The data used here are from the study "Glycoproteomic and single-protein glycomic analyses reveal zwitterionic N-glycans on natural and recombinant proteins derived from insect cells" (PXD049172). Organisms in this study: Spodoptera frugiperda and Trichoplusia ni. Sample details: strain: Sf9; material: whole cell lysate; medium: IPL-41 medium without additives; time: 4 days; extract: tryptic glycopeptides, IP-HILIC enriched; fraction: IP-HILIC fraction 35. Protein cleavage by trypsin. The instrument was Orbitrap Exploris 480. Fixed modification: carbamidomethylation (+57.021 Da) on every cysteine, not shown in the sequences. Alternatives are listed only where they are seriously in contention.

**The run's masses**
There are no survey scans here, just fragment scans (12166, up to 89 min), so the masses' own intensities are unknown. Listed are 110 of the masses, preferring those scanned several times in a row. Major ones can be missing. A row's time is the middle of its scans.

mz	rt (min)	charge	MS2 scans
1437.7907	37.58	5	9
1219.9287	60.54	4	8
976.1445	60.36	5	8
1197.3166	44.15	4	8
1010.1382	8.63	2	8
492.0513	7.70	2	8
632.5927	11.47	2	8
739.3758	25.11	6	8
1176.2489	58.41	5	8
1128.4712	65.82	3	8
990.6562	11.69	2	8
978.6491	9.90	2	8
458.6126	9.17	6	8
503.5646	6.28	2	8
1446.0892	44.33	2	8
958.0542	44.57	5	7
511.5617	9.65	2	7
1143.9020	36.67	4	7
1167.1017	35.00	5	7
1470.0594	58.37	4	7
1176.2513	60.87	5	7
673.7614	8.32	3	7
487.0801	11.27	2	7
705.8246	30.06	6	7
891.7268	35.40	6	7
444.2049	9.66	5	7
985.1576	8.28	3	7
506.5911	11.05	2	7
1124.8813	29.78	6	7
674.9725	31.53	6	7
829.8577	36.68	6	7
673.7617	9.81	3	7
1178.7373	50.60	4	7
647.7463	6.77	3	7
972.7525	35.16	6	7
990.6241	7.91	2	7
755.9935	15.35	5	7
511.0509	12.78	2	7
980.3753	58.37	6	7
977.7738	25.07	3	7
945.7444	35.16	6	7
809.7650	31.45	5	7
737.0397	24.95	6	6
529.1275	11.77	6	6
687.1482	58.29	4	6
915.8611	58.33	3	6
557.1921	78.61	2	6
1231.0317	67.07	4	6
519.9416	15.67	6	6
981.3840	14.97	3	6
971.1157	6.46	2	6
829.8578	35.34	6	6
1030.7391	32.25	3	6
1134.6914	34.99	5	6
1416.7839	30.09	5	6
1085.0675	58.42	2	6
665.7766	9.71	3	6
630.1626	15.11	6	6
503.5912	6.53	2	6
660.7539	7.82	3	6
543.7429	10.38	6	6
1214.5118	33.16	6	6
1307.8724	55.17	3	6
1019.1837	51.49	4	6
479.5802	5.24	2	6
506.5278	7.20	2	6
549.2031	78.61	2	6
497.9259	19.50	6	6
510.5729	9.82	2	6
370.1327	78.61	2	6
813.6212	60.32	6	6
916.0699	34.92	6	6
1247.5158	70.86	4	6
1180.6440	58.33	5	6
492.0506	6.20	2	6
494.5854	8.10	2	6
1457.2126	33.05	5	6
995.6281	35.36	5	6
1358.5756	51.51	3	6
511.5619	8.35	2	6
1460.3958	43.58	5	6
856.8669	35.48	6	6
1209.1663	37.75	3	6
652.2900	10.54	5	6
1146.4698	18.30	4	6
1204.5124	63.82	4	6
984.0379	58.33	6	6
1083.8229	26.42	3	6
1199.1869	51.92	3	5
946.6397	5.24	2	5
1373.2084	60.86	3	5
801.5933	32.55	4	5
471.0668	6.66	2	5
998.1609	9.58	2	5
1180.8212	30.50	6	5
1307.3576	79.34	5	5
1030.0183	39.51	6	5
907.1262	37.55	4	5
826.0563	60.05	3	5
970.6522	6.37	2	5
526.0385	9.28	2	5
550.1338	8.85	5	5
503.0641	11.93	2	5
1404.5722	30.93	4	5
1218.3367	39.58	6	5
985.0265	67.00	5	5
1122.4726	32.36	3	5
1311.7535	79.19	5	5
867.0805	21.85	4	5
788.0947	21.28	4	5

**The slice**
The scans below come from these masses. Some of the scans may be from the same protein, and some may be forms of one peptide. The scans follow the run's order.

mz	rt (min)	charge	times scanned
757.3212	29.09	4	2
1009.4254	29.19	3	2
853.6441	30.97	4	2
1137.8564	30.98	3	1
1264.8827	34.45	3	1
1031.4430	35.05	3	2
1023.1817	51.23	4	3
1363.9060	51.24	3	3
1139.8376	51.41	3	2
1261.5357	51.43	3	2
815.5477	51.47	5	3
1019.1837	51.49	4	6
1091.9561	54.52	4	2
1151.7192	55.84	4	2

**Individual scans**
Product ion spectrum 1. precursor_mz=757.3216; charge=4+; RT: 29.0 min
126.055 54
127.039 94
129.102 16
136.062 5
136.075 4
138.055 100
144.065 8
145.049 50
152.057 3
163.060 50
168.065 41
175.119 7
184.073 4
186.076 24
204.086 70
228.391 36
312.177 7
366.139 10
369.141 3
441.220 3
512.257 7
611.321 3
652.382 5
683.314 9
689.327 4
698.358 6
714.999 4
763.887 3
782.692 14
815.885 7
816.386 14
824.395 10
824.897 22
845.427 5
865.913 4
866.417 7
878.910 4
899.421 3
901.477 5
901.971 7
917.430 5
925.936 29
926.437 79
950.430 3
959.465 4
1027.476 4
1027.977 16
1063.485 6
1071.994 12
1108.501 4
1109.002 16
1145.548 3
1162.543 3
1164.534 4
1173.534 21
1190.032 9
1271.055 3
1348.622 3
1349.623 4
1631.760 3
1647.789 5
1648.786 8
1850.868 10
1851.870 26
Candidate: TGSEKWN(HexNAc2Hex6)FSVAEHR
Probability correct: 0.90
Source protein: non-specific serine/threonine protein kinase (LOC118278282, A0A9R0F0M2)
Explained peaks: 138.055 [oxonium HexNAc fragment] | 144.065 [oxonium HexNAc fragment] | 168.065 [oxonium HexNAc-2H2O] | 175.119 [y1+] | 186.076 [oxonium HexNAc-H2O] | 204.086 [oxonium HexNAc] | 312.177 [y2+] | 366.139 [oxonium HexHexNAc] | 441.220 [y3+] | 512.257 [y4+] | 611.321 [y5+] | 689.327 [b6+] | 698.358 [y6+] | 824.395 [Y0++] | 845.427 [y7+] | 925.936 [Y1++] | 950.430 [b8+] | 959.465 [y8+] | 1027.476 [Y2++] | 1108.501 [Y3++] | 1145.548 [y9+] | 1647.789 [Y0+] | 1648.786 [Y0+ isotope] | 1850.868 [Y1+]

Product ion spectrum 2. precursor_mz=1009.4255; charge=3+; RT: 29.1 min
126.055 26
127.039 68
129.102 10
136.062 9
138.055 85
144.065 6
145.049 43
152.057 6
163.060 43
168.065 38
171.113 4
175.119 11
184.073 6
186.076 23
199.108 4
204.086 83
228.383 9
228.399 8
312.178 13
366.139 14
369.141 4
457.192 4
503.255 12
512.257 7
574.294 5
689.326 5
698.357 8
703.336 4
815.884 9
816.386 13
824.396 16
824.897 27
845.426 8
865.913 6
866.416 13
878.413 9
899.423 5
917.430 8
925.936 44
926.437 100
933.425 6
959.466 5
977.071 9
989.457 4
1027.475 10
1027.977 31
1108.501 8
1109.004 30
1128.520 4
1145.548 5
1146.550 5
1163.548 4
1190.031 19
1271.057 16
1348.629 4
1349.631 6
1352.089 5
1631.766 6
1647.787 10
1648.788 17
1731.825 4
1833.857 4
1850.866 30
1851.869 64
Candidate: TGSEKWN(HexNAc2Hex6)FSVAEHR
Probability correct: 0.90
Source protein: non-specific serine/threonine protein kinase (LOC118278282, A0A9R0F0M2)
Explained peaks: 138.055 [oxonium HexNAc fragment] | 144.065 [oxonium HexNAc fragment] | 168.065 [oxonium HexNAc-2H2O] | 171.113 [int(VA)] | 175.119 [y1+] | 186.076 [oxonium HexNAc-H2O] | 204.086 [oxonium HexNAc] | 312.178 [y2+] | 366.139 [oxonium HexHexNAc] | 512.257 [y4+] | 689.326 [b6+] | 698.357 [y6+] | 824.396 [Y0++] | 824.897 [Y0++ isotope] | 845.426 [y7+] | 925.936 [Y1++] | 959.466 [y8+] | 1027.475 [Y2++] | 1108.501 [Y3++] | 1128.520 [y9-NH3+] | 1145.548 [y9+] | 1146.550 [y9+ isotope] | 1647.787 [Y0+] | 1648.788 [Y0+ isotope] | 1850.866 [Y1+] | 1851.869 [Y1+ isotope]

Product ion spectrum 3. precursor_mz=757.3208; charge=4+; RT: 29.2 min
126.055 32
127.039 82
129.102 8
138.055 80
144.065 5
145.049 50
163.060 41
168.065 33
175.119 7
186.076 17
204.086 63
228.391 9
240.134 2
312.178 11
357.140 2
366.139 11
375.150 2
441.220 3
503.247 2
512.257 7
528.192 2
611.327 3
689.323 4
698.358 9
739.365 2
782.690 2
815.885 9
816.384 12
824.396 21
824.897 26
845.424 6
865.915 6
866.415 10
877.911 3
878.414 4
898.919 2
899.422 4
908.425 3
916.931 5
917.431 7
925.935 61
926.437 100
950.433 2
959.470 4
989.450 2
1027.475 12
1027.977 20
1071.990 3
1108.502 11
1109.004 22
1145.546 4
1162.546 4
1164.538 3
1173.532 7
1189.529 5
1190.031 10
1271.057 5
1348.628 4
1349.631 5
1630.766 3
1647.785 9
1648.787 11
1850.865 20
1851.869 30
Candidate: TGSEKWN(HexNAc2Hex6)FSVAEHR
Probability correct: 0.90
Source protein: non-specific serine/threonine protein kinase (LOC118278282, A0A9R0F0M2)
Explained peaks: 138.055 [oxonium HexNAc fragment] | 144.065 [oxonium HexNAc fragment] | 168.065 [oxonium HexNAc-2H2O] | 175.119 [y1+] | 186.076 [oxonium HexNAc-H2O] | 204.086 [oxonium HexNAc] | 312.178 [y2+] | 357.140 [b4-H2O+] | 366.139 [oxonium HexHexNAc] | 375.150 [b4+] | 441.220 [y3+] | 503.247 [b5+] | 512.257 [y4+] | 528.192 [oxonium Hex2HexNAc] | 611.327 [y5+] | 689.323 [b6+] | 698.358 [y6+] | 824.396 [Y0++] | 824.897 [Y0++ isotope] | 845.424 [y7+] | 925.935 [Y1++] | 926.437 [Y1++ isotope] | 950.433 [b8+] | 959.470 [y8+] | 1027.475 [Y2++] | 1027.977 [Y2++ isotope] | 1108.502 [Y3++] | 1109.004 [Y3++ isotope] | 1145.546 [y9+] | 1189.529 [Y4++] | 1190.031 [Y4++ isotope] | 1647.785 [Y0+] | 1648.787 [Y0+ isotope] | 1850.865 [Y1+] | 1851.869 [Y1+ isotope]

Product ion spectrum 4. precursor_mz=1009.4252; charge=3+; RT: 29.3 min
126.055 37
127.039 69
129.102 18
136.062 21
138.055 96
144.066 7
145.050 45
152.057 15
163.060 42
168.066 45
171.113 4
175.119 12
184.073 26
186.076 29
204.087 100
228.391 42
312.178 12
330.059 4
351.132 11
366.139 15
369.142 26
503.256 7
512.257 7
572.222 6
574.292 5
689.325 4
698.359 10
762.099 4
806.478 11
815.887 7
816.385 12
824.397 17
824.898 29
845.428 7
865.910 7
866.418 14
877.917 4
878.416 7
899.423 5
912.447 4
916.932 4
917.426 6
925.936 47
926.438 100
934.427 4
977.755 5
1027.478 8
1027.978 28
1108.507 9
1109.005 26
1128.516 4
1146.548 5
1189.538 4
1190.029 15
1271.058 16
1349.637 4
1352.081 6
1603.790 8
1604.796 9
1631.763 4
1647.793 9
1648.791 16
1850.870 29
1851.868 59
Candidate: TGSEKWN(HexNAc2Hex6)FSVAEHR
Probability correct: 0.90
Source protein: non-specific serine/threonine protein kinase (LOC118278282, A0A9R0F0M2)
Explained peaks: 138.055 [oxonium HexNAc fragment] | 144.066 [oxonium HexNAc fragment] | 168.066 [oxonium HexNAc-2H2O] | 175.119 [y1+] | 186.076 [oxonium HexNAc-H2O] | 204.087 [oxonium HexNAc] | 312.178 [y2+] | 366.139 [oxonium HexHexNAc] | 512.257 [y4+] | 689.325 [b6+] | 698.359 [y6+] | 824.397 [Y0++] | 824.898 [Y0++ isotope] | 845.428 [y7+] | 925.936 [Y1++] | 926.438 [Y1++ isotope] | 1027.478 [Y2++] | 1108.507 [Y3++] | 1128.516 [y9-NH3+] | 1189.538 [Y4++] | 1647.793 [Y0+] | 1648.791 [Y0+ isotope] | 1850.870 [Y1+] | 1851.868 [Y1+ isotope]

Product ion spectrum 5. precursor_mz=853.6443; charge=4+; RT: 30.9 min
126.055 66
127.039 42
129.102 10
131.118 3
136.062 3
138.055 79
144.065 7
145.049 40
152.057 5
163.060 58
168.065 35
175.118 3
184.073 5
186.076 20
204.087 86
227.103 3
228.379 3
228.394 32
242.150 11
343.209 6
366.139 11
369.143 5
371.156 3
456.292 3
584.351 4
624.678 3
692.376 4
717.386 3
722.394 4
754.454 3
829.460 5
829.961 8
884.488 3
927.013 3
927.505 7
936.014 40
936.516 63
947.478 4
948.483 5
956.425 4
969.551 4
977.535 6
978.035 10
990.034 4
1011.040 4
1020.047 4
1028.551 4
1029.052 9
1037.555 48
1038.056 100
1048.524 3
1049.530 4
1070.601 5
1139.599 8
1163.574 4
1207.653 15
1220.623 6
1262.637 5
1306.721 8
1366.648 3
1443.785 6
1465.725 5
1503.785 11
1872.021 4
Candidate: N(HexNAc2Hex7)VTLHVHTSQAVQLPAR
Probability correct: 0.90
Source protein: LOW QUALITY PROTEIN: transmembrane protein 131 (LOC118270994, A0A9R0ELB0)
Explained peaks: 138.055 [oxonium HexNAc fragment] | 144.065 [oxonium HexNAc fragment] | 168.065 [oxonium HexNAc-2H2O] | 175.118 [y1+] | 186.076 [oxonium HexNAc-H2O] | 204.087 [oxonium HexNAc] | 242.150 [int(QL)] | 343.209 [y3+] | 366.139 [oxonium HexHexNAc] | 456.292 [y4+] | 584.351 [y5+] | 722.394 [y13++] | 754.454 [y7+] | 829.460 [y15++] | 829.961 [y15++ isotope] | 936.014 [Y0++] | 936.516 [Y0++ isotope] | 969.551 [y9+] | 1037.555 [Y1++] | 1038.056 [Y1++ isotope] | 1070.601 [y10+] | 1207.653 [y11+] | 1306.721 [y12+] | 1443.785 [y13+]

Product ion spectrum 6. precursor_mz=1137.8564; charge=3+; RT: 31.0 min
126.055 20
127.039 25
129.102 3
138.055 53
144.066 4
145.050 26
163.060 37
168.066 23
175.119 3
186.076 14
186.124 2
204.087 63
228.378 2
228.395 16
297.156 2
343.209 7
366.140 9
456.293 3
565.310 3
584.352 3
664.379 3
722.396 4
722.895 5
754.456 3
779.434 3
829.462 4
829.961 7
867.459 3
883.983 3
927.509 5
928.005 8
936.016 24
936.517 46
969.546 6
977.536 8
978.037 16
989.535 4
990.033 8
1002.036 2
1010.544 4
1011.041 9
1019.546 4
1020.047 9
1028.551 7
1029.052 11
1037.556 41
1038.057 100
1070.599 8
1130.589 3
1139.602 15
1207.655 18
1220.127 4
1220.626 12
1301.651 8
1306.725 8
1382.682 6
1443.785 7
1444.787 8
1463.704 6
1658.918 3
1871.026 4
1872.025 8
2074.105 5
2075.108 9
Candidate: N(HexNAc2Hex7)VTLHVHTSQAVQLPAR
Probability correct: 0.90
Source protein: LOW QUALITY PROTEIN: transmembrane protein 131 (LOC118270994, A0A9R0ELB0)
Explained peaks: 138.055 [oxonium HexNAc fragment] | 144.066 [oxonium HexNAc fragment] | 168.066 [oxonium HexNAc-2H2O] | 175.119 [y1+] | 186.076 [oxonium HexNAc-H2O] | 186.124 [a2+] | 204.087 [oxonium HexNAc] | 297.156 [b3-H2O+] | 343.209 [y3+] | 366.140 [oxonium HexHexNAc] | 456.293 [y4+] | 565.310 [b5+] | 584.352 [y5+] | 664.379 [b6+] | 722.396 [y13++] | 722.895 [y13++ isotope] | 754.456 [y7+] | 829.462 [y15++] | 829.961 [y15++ isotope] | 936.016 [Y0++] | 936.517 [Y0++ isotope] | 969.546 [y9+] | 1037.556 [Y1++] | 1038.057 [Y1++ isotope] | 1070.599 [y10+] | 1207.655 [y11+] | 1220.127 [Y3++] | 1306.725 [y12+] | 1443.785 [y13+] | 1444.787 [y13+ isotope] | 1871.026 [Y0+] | 1872.025 [Y0+ isotope] | 2074.105 [Y1+] | 2075.108 [Y1+ isotope]

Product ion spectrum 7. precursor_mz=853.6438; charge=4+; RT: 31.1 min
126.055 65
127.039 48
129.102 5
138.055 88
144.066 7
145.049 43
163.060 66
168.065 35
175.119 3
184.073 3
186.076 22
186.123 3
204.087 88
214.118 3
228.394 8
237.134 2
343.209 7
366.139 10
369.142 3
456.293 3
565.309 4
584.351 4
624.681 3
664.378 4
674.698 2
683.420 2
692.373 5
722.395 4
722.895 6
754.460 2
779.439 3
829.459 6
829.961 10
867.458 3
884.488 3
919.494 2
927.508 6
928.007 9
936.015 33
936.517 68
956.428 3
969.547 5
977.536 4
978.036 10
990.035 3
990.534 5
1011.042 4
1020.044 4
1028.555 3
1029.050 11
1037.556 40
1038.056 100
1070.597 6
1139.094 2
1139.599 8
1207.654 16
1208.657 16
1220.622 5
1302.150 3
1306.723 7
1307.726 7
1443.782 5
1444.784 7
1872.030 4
Candidate: N(HexNAc2Hex7)VTLHVHTSQAVQLPAR
Probability correct: 0.90
Source protein: LOW QUALITY PROTEIN: transmembrane protein 131 (LOC118270994, A0A9R0ELB0)
Explained peaks: 138.055 [oxonium HexNAc fragment] | 144.066 [oxonium HexNAc fragment] | 168.065 [oxonium HexNAc-2H2O] | 175.119 [y1+] | 186.076 [oxonium HexNAc-H2O] | 186.123 [a2+] | 204.087 [oxonium HexNAc] | 214.118 [b2+] | 237.134 [int(HV)] | 343.209 [y3+] | 366.139 [oxonium HexHexNAc] | 456.293 [y4+] | 565.309 [b5+] | 584.351 [y5+] | 664.378 [b6+] | 683.420 [y6+] | 722.395 [y13++] | 722.895 [y13++ isotope] | 754.460 [y7+] | 829.459 [y15++] | 829.961 [y15++ isotope] | 936.015 [Y0++] | 936.517 [Y0++ isotope] | 969.547 [y9+] | 1037.556 [Y1++] | 1070.597 [y10+] | 1139.094 [Y2++] | 1207.654 [y11+] | 1208.657 [y11+ isotope] | 1306.723 [y12+] | 1307.726 [y12+ isotope] | 1443.782 [y13+] | 1444.784 [y13+ isotope]

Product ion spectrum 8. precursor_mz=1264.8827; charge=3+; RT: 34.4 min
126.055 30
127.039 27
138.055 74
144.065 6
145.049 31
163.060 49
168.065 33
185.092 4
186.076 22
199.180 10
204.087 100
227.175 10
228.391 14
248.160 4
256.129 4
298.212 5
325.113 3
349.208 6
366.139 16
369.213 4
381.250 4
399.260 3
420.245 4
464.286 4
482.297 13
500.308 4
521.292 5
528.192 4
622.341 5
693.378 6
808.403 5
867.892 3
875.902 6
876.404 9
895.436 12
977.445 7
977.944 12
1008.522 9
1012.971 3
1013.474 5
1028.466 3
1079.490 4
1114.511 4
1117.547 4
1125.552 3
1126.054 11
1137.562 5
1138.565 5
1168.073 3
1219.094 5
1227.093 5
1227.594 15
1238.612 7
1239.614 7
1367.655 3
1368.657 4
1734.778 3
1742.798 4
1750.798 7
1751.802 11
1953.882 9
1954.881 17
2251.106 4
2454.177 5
Candidate: LIATTPDGN(HexNAc2Hex7)ETELSDATTATTK picked at isotope +2
Probability correct: 0.90
Source protein: Uncharacterized protein LOC118280749 (LOC118280749, A0A9R0DJJ7)
Explained peaks: 138.055 [oxonium HexNAc fragment] | 144.065 [oxonium HexNAc fragment] | 168.065 [oxonium HexNAc-2H2O] | 186.076 [oxonium HexNAc-H2O] | 199.180 [a2+] | 204.087 [oxonium HexNAc] | 227.175 [b2+] | 248.160 [y2+] | 298.212 [b3+] | 349.208 [y3+] | 366.139 [oxonium HexHexNAc] | 381.250 [b4-H2O+] | 399.260 [b4+] | 420.245 [y4+] | 482.297 [b5-H2O+] | 500.308 [b5+] | 521.292 [y5+] | 528.192 [oxonium Hex2HexNAc] | 622.341 [y6+] | 693.378 [y7+] | 808.403 [y8+] | 875.902 [y17++] | 876.404 [y17++ isotope] | 895.436 [y9+] | 1008.522 [y10+] | 1125.552 [Y0++] | 1126.054 [Y0++ isotope] | 1137.562 [y11+] | 1138.565 [y11+ isotope] | 1227.093 [Y1++] | 1227.594 [Y1++ isotope] | 1238.612 [y12+] | 1239.614 [y12+ isotope] | 1367.655 [y13+] | 1368.657 [y13+ isotope] | 1750.798 [y17+] | 1751.802 [y17+ isotope]

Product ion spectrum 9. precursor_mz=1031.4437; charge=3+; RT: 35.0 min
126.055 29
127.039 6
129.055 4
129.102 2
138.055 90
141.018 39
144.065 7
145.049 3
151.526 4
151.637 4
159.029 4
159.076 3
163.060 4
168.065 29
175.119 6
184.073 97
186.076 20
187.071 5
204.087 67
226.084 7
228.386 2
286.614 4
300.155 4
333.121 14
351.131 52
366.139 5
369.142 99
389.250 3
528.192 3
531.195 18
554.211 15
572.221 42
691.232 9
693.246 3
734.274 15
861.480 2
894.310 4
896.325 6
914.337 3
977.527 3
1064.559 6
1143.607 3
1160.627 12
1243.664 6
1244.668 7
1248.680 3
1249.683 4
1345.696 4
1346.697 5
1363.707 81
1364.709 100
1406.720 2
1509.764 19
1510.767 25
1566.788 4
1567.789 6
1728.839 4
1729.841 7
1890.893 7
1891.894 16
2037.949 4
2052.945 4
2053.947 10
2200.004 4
Candidate: DALSGTN(HexNAc4Hex6Fuc1)LTLR picked at isotope +1
Probability correct: 0.90
Source protein: Solute carrier family 2, facilitated glucose transporter member 1-like (LOC118281238, A0A9R0E128)
Explained peaks: 138.055 [oxonium HexNAc fragment] | 144.065 [oxonium HexNAc fragment] | 159.076 [a2+] | 168.065 [oxonium HexNAc-2H2O] | 175.119 [y1+] | 186.076 [oxonium HexNAc-H2O] | 187.071 [b2+] | 204.087 [oxonium HexNAc] | 300.155 [b3+] | 366.139 [oxonium HexHexNAc] | 389.250 [y3+] | 528.192 [oxonium Hex2HexNAc] | 861.480 [y8+] | 1160.627 [Y0+] | 1363.707 [Y1+] | 1364.709 [Y1+ isotope] | 1509.764 [Y1+Fuc+] | 1510.767 [Y1+Fuc+ isotope] | 1566.788 [Y2+] | 1567.789 [Y2+ isotope] | 1728.839 [Y3+] | 1729.841 [Y3+ isotope] | 1890.893 [Y4+] | 1891.894 [Y4+ isotope] | 2052.945 [Y5+] | 2053.947 [Y5+ isotope]

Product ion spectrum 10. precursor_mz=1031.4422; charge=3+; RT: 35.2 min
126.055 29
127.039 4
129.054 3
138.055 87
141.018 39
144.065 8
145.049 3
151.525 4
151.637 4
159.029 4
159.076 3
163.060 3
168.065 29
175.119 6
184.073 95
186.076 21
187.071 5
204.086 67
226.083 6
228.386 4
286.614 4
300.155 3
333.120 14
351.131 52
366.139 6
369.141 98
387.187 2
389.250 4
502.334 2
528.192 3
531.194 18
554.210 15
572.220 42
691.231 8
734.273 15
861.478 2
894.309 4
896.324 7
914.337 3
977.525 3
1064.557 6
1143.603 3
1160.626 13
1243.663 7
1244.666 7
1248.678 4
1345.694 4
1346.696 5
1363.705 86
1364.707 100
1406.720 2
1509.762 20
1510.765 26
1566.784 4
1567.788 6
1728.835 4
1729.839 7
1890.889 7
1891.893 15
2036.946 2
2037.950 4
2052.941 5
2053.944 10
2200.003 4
Candidate: DALSGTN(HexNAc4Hex6Fuc1)LTLR picked at isotope +1
Probability correct: 0.90
Source protein: Solute carrier family 2, facilitated glucose transporter member 1-like (LOC118281238, A0A9R0E128)
Explained peaks: 138.055 [oxonium HexNAc fragment] | 144.065 [oxonium HexNAc fragment] | 159.076 [a2+] | 168.065 [oxonium HexNAc-2H2O] | 175.119 [y1+] | 186.076 [oxonium HexNAc-H2O] | 187.071 [b2+] | 204.086 [oxonium HexNAc] | 300.155 [b3+] | 366.139 [oxonium HexHexNAc] | 387.187 [b4+] | 389.250 [y3+] | 502.334 [y4+] | 528.192 [oxonium Hex2HexNAc] | 861.478 [y8+] | 1160.626 [Y0+] | 1363.705 [Y1+] | 1364.707 [Y1+ isotope] | 1509.762 [Y1+Fuc+] | 1510.765 [Y1+Fuc+ isotope] | 1566.784 [Y2+] | 1567.788 [Y2+ isotope] | 1728.835 [Y3+] | 1729.839 [Y3+ isotope] | 1890.889 [Y4+] | 1891.893 [Y4+ isotope] | 2052.941 [Y5+] | 2053.944 [Y5+ isotope]

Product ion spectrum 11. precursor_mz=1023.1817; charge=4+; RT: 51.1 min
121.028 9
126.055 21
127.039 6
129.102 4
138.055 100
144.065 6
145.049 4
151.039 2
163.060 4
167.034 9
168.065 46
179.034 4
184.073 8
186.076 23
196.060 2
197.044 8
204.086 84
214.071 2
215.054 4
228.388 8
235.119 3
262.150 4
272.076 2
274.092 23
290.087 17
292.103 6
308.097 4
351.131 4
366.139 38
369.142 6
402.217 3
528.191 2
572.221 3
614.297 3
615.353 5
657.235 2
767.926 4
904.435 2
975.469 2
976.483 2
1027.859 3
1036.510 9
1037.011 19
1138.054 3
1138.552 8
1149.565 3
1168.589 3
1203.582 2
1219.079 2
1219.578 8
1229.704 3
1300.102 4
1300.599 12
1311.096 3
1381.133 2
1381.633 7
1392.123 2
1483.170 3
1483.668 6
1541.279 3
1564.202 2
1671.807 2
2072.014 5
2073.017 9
Candidate: KLCPDCPLLAPLN(HexNAc4Hex5NeuAc1NeuGc1)DSR
Probability correct: 0.90
Source protein: Alpha-2-HS-glycoprotein (AHSG, P12763, Bos taurus), a common contaminant
Explained peaks: 138.055 [oxonium HexNAc fragment] | 144.065 [oxonium HexNAc fragment] | 168.065 [oxonium HexNAc-2H2O] | 186.076 [oxonium HexNAc-H2O] | 204.086 [oxonium HexNAc] | 262.150 [y2+] | 274.092 [oxonium NeuAc-H2O] | 290.087 [oxonium NeuGc-H2O] | 292.103 [oxonium NeuAc] | 308.097 [oxonium NeuGc] | 366.139 [oxonium HexHexNAc] | 402.217 [b3+] | 528.191 [oxonium Hex2HexNAc] | 614.297 [b5+] | 657.235 [oxonium HexHexNAcNeuAc] | 1036.510 [Y1++] | 1037.011 [Y1++ isotope] | 1138.054 [Y2++] | 1138.552 [Y2++ isotope] | 1168.589 [b10+] | 1219.079 [Y3++] | 1300.102 [Y4++] | 1300.599 [Y4++ isotope] | 1381.133 [Y5++] | 1381.633 [Y5++ isotope] | 2072.014 [Y1+] | 2073.017 [Y1+ isotope]

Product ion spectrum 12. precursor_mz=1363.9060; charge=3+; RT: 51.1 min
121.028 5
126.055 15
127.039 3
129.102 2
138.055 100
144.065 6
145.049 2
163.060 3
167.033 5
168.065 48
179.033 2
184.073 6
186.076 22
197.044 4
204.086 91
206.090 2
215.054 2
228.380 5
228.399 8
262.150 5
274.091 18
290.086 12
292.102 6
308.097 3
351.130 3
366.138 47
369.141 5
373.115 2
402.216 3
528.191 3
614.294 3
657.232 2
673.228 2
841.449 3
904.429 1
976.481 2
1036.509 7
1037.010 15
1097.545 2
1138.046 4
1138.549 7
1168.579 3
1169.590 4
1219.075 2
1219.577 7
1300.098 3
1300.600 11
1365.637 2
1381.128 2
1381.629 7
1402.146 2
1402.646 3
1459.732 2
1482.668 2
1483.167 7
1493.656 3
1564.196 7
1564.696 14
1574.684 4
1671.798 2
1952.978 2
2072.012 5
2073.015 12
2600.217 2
Candidate: KLCPDCPLLAPLN(HexNAc4Hex5NeuAc1NeuGc1)DSR
Probability correct: 0.90
Source protein: Alpha-2-HS-glycoprotein (AHSG, P12763, Bos taurus), a common contaminant
Explained peaks: 138.055 [oxonium HexNAc fragment] | 144.065 [oxonium HexNAc fragment] | 168.065 [oxonium HexNAc-2H2O] | 186.076 [oxonium HexNAc-H2O] | 204.086 [oxonium HexNAc] | 262.150 [y2+] | 274.091 [oxonium NeuAc-H2O] | 290.086 [oxonium NeuGc-H2O] | 292.102 [oxonium NeuAc] | 308.097 [oxonium NeuGc] | 366.138 [oxonium HexHexNAc] | 373.115 [int(CPD)] | 402.216 [b3+] | 528.191 [oxonium Hex2HexNAc] | 614.294 [b5+] | 657.232 [oxonium HexHexNAcNeuAc] | 1036.509 [Y1++] | 1037.010 [Y1++ isotope] | 1097.545 [b9+] | 1138.046 [Y2++] | 1138.549 [Y2++ isotope] | 1168.579 [b10+] | 1169.590 [b10+ isotope] | 1219.075 [Y3++] | 1300.098 [Y4++] | 1381.128 [Y5++] | 2072.012 [Y1+] | 2073.015 [Y1+ isotope]

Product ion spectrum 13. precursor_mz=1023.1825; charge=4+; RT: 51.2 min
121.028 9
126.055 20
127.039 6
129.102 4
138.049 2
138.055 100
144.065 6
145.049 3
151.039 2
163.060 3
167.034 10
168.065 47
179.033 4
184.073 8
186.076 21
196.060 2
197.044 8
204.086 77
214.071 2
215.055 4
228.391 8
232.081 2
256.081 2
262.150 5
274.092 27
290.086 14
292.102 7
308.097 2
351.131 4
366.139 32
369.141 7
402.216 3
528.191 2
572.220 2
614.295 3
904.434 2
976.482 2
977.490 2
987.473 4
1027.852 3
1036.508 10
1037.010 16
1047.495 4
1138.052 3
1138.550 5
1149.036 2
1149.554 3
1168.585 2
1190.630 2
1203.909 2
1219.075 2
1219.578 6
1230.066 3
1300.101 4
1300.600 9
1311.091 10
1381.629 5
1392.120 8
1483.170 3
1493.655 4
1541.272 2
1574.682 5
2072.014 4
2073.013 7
Candidate: KLCPDCPLLAPLN(HexNAc4Hex5NeuAc1NeuGc1)DSR
Probability correct: 0.90
Source protein: Alpha-2-HS-glycoprotein (AHSG, P12763, Bos taurus), a common contaminant
Explained peaks: 138.055 [oxonium HexNAc fragment] | 144.065 [oxonium HexNAc fragment] | 168.065 [oxonium HexNAc-2H2O] | 186.076 [oxonium HexNAc-H2O] | 204.086 [oxonium HexNAc] | 262.150 [y2+] | 274.092 [oxonium NeuAc-H2O] | 290.086 [oxonium NeuGc-H2O] | 292.102 [oxonium NeuAc] | 308.097 [oxonium NeuGc] | 366.139 [oxonium HexHexNAc] | 402.216 [b3+] | 528.191 [oxonium Hex2HexNAc] | 614.295 [b5+] | 1036.508 [Y1++] | 1037.010 [Y1++ isotope] | 1138.052 [Y2++] | 1138.550 [Y2++ isotope] | 1168.585 [b10+] | 1219.075 [Y3++] | 1219.578 [Y3++ isotope] | 1300.101 [Y4++] | 1300.600 [Y4++ isotope] | 2072.014 [Y1+] | 2073.013 [Y1+ isotope]

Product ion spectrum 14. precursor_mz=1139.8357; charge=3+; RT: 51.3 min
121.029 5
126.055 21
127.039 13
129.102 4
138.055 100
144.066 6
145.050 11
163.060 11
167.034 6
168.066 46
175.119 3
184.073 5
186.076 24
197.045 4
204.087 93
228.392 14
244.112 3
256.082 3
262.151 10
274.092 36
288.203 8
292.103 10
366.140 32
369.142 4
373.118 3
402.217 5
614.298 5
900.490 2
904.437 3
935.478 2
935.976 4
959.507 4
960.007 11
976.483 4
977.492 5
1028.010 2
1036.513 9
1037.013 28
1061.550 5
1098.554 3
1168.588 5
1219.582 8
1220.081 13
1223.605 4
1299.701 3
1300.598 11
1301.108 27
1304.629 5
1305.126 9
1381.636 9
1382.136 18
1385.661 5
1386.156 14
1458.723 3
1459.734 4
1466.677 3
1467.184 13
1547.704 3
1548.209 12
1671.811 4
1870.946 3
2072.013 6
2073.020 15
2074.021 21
Candidate: unknown

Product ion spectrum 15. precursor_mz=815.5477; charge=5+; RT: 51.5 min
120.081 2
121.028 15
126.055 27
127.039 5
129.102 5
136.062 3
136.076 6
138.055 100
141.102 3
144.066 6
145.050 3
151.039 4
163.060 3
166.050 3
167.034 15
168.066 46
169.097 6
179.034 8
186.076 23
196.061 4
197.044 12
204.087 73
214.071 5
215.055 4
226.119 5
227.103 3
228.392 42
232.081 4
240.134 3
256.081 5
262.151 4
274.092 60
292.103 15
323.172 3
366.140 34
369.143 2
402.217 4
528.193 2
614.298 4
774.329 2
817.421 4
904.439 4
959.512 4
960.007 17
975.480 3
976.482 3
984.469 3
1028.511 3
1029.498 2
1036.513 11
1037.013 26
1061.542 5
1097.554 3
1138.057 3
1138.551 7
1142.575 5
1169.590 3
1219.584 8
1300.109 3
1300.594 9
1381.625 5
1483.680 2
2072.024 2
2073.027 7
Candidate: KLCPDCPLLAPLN(HexNAc4Hex5NeuAc2)DSR
Probability correct: 0.90
Source protein: Alpha-2-HS-glycoprotein (AHSG, P12763, Bos taurus), a common contaminant
Explained peaks: 138.055 [oxonium HexNAc fragment] | 141.102 [int(AP-CO)] | 144.066 [oxonium HexNAc fragment] | 168.066 [oxonium HexNAc-2H2O] | 169.097 [int(AP)] | 186.076 [oxonium HexNAc-H2O] | 204.087 [oxonium HexNAc] | 262.151 [y2+] | 274.092 [oxonium NeuAc-H2O] | 292.103 [oxonium NeuAc] | 366.140 [oxonium HexHexNAc] | 402.217 [b3+] | 528.193 [oxonium Hex2HexNAc] | 614.298 [b5+] | 774.329 [b6+] | 984.469 [b8+] | 1036.513 [Y1++] | 1037.013 [Y1++ isotope] | 1097.554 [b9+] | 1138.057 [Y2++] | 1300.109 [Y4++] | 2072.024 [Y1+]

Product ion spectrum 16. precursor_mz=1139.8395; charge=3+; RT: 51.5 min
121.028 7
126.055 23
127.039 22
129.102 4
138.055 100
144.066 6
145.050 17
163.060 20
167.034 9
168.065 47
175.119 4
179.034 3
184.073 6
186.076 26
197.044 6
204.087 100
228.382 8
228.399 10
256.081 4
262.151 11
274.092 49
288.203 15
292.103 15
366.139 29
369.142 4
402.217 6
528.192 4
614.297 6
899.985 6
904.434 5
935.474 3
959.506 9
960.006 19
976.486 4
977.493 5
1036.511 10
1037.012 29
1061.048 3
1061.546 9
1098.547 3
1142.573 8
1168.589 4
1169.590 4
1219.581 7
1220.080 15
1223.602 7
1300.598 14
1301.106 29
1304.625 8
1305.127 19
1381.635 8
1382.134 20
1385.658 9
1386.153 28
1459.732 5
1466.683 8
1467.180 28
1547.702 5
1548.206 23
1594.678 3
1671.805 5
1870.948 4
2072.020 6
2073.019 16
Candidate: none found

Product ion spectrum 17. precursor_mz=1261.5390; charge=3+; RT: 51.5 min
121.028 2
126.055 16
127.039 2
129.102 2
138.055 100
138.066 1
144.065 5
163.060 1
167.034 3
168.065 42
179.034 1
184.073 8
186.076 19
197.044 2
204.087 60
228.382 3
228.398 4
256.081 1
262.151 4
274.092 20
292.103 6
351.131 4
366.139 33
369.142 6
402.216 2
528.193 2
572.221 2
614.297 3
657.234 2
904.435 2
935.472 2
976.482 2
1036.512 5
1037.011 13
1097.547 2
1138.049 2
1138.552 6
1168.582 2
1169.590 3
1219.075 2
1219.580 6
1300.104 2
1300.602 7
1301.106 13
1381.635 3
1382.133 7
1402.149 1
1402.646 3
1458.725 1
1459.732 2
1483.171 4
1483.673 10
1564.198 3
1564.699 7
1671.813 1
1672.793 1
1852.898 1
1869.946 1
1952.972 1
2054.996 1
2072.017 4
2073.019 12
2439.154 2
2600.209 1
Candidate: KLCPDCPLLAPLN(HexNAc4Hex5NeuAc1)DSR
Probability correct: 0.90
Source protein: Alpha-2-HS-glycoprotein (AHSG, P12763, Bos taurus), a common contaminant
Explained peaks: 138.055 [oxonium HexNAc fragment] | 144.065 [oxonium HexNAc fragment] | 168.065 [oxonium HexNAc-2H2O] | 186.076 [oxonium HexNAc-H2O] | 204.087 [oxonium HexNAc] | 262.151 [y2+] | 274.092 [oxonium NeuAc-H2O] | 292.103 [oxonium NeuAc] | 366.139 [oxonium HexHexNAc] | 402.216 [b3+] | 528.193 [oxonium Hex2HexNAc] | 614.297 [b5+] | 657.234 [oxonium HexHexNAcNeuAc] | 1036.512 [Y1++] | 1037.011 [Y1++ isotope] | 1097.547 [b9+] | 1138.049 [Y2++] | 1138.552 [Y2++ isotope] | 1168.582 [b10+] | 1169.590 [b10+ isotope] | 1219.075 [Y3++] | 1300.104 [Y4++] | 2072.017 [Y1+]

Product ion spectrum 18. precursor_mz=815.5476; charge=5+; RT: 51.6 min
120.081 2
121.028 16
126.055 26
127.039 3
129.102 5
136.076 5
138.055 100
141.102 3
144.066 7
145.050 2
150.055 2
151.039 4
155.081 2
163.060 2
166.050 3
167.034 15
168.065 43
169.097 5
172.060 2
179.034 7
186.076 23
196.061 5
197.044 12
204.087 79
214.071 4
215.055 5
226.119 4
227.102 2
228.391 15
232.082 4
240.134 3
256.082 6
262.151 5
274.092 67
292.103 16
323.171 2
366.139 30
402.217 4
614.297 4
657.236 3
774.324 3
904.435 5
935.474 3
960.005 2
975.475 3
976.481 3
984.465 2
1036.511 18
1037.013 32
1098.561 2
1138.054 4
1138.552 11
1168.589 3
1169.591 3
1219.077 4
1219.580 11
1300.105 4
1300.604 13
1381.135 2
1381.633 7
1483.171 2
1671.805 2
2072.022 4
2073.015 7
Candidate: KLCPDCPLLAPLNDSR plus an N-glycan near 2205 Da; its composition is open
Probability correct: 0.90
Source protein: Alpha-2-HS-glycoprotein (AHSG, P12763, Bos taurus), a common contaminant
Explained peaks: 138.055 [oxonium HexNAc fragment] | 141.102 [int(AP-CO)] | 144.066 [oxonium HexNAc fragment] | 168.065 [oxonium HexNAc-2H2O] | 169.097 [int(AP)] | 186.076 [oxonium HexNAc-H2O] | 204.087 [oxonium HexNAc] | 262.151 [y2+] | 274.092 [oxonium NeuAc-H2O] | 292.103 [oxonium NeuAc] | 366.139 [oxonium HexHexNAc] | 402.217 [b3+] | 614.297 [b5+] | 657.236 [oxonium HexHexNAcNeuAc] | 774.324 [b6+] | 984.465 [b8+] | 1036.511 [Y1++] | 1037.013 [Y1++ isotope] | 1138.054 [Y2++] | 1138.552 [Y2++ isotope] | 1168.589 [b10+] | 1169.591 [b10+ isotope] | 1219.077 [Y3++] | 1219.580 [Y3++ isotope] | 1300.105 [Y4++] | 1381.135 [Y5++] | 2072.022 [Y1+] | 2073.015 [Y1+ isotope]

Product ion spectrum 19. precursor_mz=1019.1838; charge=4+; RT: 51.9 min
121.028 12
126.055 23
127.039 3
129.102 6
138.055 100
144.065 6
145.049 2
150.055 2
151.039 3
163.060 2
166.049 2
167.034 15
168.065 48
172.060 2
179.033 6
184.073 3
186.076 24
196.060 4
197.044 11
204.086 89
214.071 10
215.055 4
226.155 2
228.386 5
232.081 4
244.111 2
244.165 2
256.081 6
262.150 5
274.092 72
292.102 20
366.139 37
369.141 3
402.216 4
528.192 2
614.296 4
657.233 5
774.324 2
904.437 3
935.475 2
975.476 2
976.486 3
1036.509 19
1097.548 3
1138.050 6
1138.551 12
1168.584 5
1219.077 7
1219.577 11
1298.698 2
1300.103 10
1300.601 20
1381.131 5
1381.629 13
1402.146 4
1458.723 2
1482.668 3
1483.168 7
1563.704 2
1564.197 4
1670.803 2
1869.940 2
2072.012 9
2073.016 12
Candidate: KLCPDCPLLAPLN(HexNAc4Hex5NeuAc2)DSR
Probability correct: 0.90
Source protein: Alpha-2-HS-glycoprotein (AHSG, P12763, Bos taurus), a common contaminant
Explained peaks: 138.055 [oxonium HexNAc fragment] | 144.065 [oxonium HexNAc fragment] | 168.065 [oxonium HexNAc-2H2O] | 186.076 [oxonium HexNAc-H2O] | 204.086 [oxonium HexNAc] | 262.150 [y2+] | 274.092 [oxonium NeuAc-H2O] | 292.102 [oxonium NeuAc] | 366.139 [oxonium HexHexNAc] | 402.216 [b3+] | 528.192 [oxonium Hex2HexNAc] | 614.296 [b5+] | 657.233 [oxonium HexHexNAcNeuAc] | 774.324 [b6+] | 1036.509 [Y1++] | 1097.548 [b9+] | 1138.050 [Y2++] | 1138.551 [Y2++ isotope] | 1168.584 [b10+] | 1219.077 [Y3++] | 1219.577 [Y3++ isotope] | 1300.103 [Y4++] | 1300.601 [Y4++ isotope] | 1381.131 [Y5++] | 1381.629 [Y5++ isotope] | 2072.012 [Y1+] | 2073.016 [Y1+ isotope]

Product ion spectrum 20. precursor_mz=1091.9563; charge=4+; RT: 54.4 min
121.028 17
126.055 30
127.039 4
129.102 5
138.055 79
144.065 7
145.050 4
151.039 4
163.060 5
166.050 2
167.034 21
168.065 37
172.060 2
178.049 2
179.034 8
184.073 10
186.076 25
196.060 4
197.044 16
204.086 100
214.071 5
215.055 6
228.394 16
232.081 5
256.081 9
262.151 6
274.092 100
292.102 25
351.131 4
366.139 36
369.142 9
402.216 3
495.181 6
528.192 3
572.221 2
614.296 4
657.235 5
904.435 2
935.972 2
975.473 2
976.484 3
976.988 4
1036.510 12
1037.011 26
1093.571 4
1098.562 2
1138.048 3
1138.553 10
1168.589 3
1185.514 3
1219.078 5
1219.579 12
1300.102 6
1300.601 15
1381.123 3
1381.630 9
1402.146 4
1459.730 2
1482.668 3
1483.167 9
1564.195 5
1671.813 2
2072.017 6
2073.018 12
Candidate: KLCPDCPLLAPLN(HexNAc4Hex5NeuAc3)DSR
Probability correct: 0.90
Source protein: Alpha-2-HS-glycoprotein (AHSG, P12763, Bos taurus), a common contaminant
Explained peaks: 138.055 [oxonium HexNAc fragment] | 144.065 [oxonium HexNAc fragment] | 168.065 [oxonium HexNAc-2H2O] | 186.076 [oxonium HexNAc-H2O] | 204.086 [oxonium HexNAc] | 262.151 [y2+] | 274.092 [oxonium NeuAc-H2O] | 292.102 [oxonium NeuAc] | 366.139 [oxonium HexHexNAc] | 402.216 [b3+] | 528.192 [oxonium Hex2HexNAc] | 614.296 [b5+] | 657.235 [oxonium HexHexNAcNeuAc] | 1036.510 [Y1++] | 1037.011 [Y1++ isotope] | 1138.048 [Y2++] | 1168.589 [b10+] | 1219.078 [Y3++] | 1219.579 [Y3++ isotope] | 1300.102 [Y4++] | 1300.601 [Y4++ isotope] | 1381.123 [Y5++] | 2072.017 [Y1+] | 2073.018 [Y1+ isotope]

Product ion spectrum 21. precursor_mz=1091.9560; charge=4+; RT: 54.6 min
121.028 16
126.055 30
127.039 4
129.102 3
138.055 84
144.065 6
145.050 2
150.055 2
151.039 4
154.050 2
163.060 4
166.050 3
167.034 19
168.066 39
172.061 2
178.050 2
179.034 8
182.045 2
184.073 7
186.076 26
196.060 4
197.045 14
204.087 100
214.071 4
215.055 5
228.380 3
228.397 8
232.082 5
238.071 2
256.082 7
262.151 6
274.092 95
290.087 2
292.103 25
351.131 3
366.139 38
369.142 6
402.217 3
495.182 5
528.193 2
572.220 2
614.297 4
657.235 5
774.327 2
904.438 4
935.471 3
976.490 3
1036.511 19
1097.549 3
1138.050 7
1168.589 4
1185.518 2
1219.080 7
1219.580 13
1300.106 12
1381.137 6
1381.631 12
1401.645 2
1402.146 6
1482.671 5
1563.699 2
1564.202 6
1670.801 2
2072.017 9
Candidate: KLCPDCPLLAPLN(HexNAc4Hex5NeuAc3)DSR
Probability correct: 0.90
Source protein: Alpha-2-HS-glycoprotein (AHSG, P12763, Bos taurus), a common contaminant
Explained peaks: 138.055 [oxonium HexNAc fragment] | 144.065 [oxonium HexNAc fragment] | 168.066 [oxonium HexNAc-2H2O] | 186.076 [oxonium HexNAc-H2O] | 204.087 [oxonium HexNAc] | 262.151 [y2+] | 274.092 [oxonium NeuAc-H2O] | 292.103 [oxonium NeuAc] | 366.139 [oxonium HexHexNAc] | 402.217 [b3+] | 528.193 [oxonium Hex2HexNAc] | 614.297 [b5+] | 657.235 [oxonium HexHexNAcNeuAc] | 774.327 [b6+] | 1036.511 [Y1++] | 1097.549 [b9+] | 1138.050 [Y2++] | 1168.589 [b10+] | 1219.080 [Y3++] | 1219.580 [Y3++ isotope] | 1300.106 [Y4++] | 1381.137 [Y5++] | 1381.631 [Y5++ isotope] | 2072.017 [Y1+]

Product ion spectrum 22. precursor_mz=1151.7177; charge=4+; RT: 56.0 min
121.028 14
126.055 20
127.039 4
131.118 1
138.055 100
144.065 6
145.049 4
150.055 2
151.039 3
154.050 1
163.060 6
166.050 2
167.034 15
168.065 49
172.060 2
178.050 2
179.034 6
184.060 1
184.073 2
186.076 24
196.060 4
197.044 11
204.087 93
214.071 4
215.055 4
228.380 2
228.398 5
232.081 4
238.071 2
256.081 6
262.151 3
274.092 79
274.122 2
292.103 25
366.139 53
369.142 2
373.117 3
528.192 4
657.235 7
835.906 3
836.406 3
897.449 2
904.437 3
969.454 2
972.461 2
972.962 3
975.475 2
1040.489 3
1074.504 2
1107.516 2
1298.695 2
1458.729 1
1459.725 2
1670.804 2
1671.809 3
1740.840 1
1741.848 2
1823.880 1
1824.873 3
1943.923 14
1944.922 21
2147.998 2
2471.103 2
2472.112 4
Candidate: LCPDCPLLAPLN(HexNAc5Hex6NeuAc3)DSR picked at isotope +2
Probability correct: 0.90
Source protein: Alpha-2-HS-glycoprotein (AHSG, P12763, Bos taurus), a common contaminant
Explained peaks: 138.055 [oxonium HexNAc fragment] | 144.065 [oxonium HexNAc fragment] | 168.065 [oxonium HexNAc-2H2O] | 186.076 [oxonium HexNAc-H2O] | 204.087 [oxonium HexNAc] | 262.151 [y2+] | 274.092 [oxonium NeuAc-H2O] | 274.122 [b2+] | 292.103 [oxonium NeuAc] | 366.139 [oxonium HexHexNAc] | 373.117 [int(CPD)] | 528.192 [oxonium Hex2HexNAc] | 657.235 [oxonium HexHexNAcNeuAc] | 969.454 [b8+] | 972.461 [Y1++] | 972.962 [Y1++ isotope] | 1040.489 [b9+] | 1740.840 [Y0+] | 1741.848 [Y0+ isotope] | 1943.923 [Y1+] | 1944.922 [Y1+ isotope] | 2471.103 [Y4+] | 2472.112 [Y4+ isotope]

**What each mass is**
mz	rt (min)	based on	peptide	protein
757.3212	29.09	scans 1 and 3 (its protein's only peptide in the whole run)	TGSEKWN(HexNAc2Hex6)FSVAEHR	non-specific serine/threonine protein kinase (A0A9R0F0M2) (rests on one peptide)
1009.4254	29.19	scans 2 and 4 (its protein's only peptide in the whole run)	TGSEKWN(HexNAc2Hex6)FSVAEHR	non-specific serine/threonine protein kinase (A0A9R0F0M2) (rests on one peptide)
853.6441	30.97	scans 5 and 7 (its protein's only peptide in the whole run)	N(HexNAc2Hex7)VTLHVHTSQAVQLPAR	LOW QUALITY PROTEIN: transmembrane protein 131 (A0A9R0ELB0) (rests on one peptide)
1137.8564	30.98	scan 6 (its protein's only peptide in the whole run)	N(HexNAc2Hex7)VTLHVHTSQAVQLPAR	LOW QUALITY PROTEIN: transmembrane protein 131 (A0A9R0ELB0) (rests on one peptide)
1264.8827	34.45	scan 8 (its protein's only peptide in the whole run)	LIATTPDGN(HexNAc2Hex7)ETELSDATTATTK picked at isotope +2	Uncharacterized protein LOC118280749 (A0A9R0DJJ7) (rests on one peptide)
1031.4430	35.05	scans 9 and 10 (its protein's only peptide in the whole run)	DALSGTN(HexNAc4Hex6Fuc1)LTLR picked at isotope +1	Solute carrier family 2, facilitated glucose transporter member 1-like (A0A9R0E128) (rests on one peptide)
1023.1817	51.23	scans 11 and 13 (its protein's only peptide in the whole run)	KLCPDCPLLAPLN(HexNAc4Hex5NeuAc1NeuGc1)DSR	AHSG of Bos taurus, a contaminant (rests on one peptide)
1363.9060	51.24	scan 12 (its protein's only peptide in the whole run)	KLCPDCPLLAPLN(HexNAc4Hex5NeuAc1NeuGc1)DSR	AHSG of Bos taurus, a contaminant (rests on one peptide)
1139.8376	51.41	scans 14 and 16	not assigned	-
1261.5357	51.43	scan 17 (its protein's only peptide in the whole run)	KLCPDCPLLAPLN(HexNAc4Hex5NeuAc1)DSR	AHSG of Bos taurus, a contaminant (rests on one peptide)
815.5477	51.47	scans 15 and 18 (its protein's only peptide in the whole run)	KLCPDCPLLAPLN(HexNAc4Hex5NeuAc2)DSR	AHSG of Bos taurus, a contaminant (rests on one peptide)
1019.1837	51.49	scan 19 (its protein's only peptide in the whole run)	KLCPDCPLLAPLN(HexNAc4Hex5NeuAc2)DSR	AHSG of Bos taurus, a contaminant (rests on one peptide)
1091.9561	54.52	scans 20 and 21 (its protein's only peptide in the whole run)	KLCPDCPLLAPLN(HexNAc4Hex5NeuAc3)DSR	AHSG of Bos taurus, a contaminant (rests on one peptide)
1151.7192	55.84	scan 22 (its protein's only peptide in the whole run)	LCPDCPLLAPLN(HexNAc5Hex6NeuAc3)DSR picked at isotope +2	AHSG of Bos taurus, a contaminant (rests on one peptide)

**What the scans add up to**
- Scans 11, 12, 13, 15, 17, 18, 19, 20, 21 and 22: 2 peptides of Alpha-2-HS-glycoprotein (AHSG, P12763, Bos taurus), a common contaminant. These scans cover residues 144-159 of its 359 residues.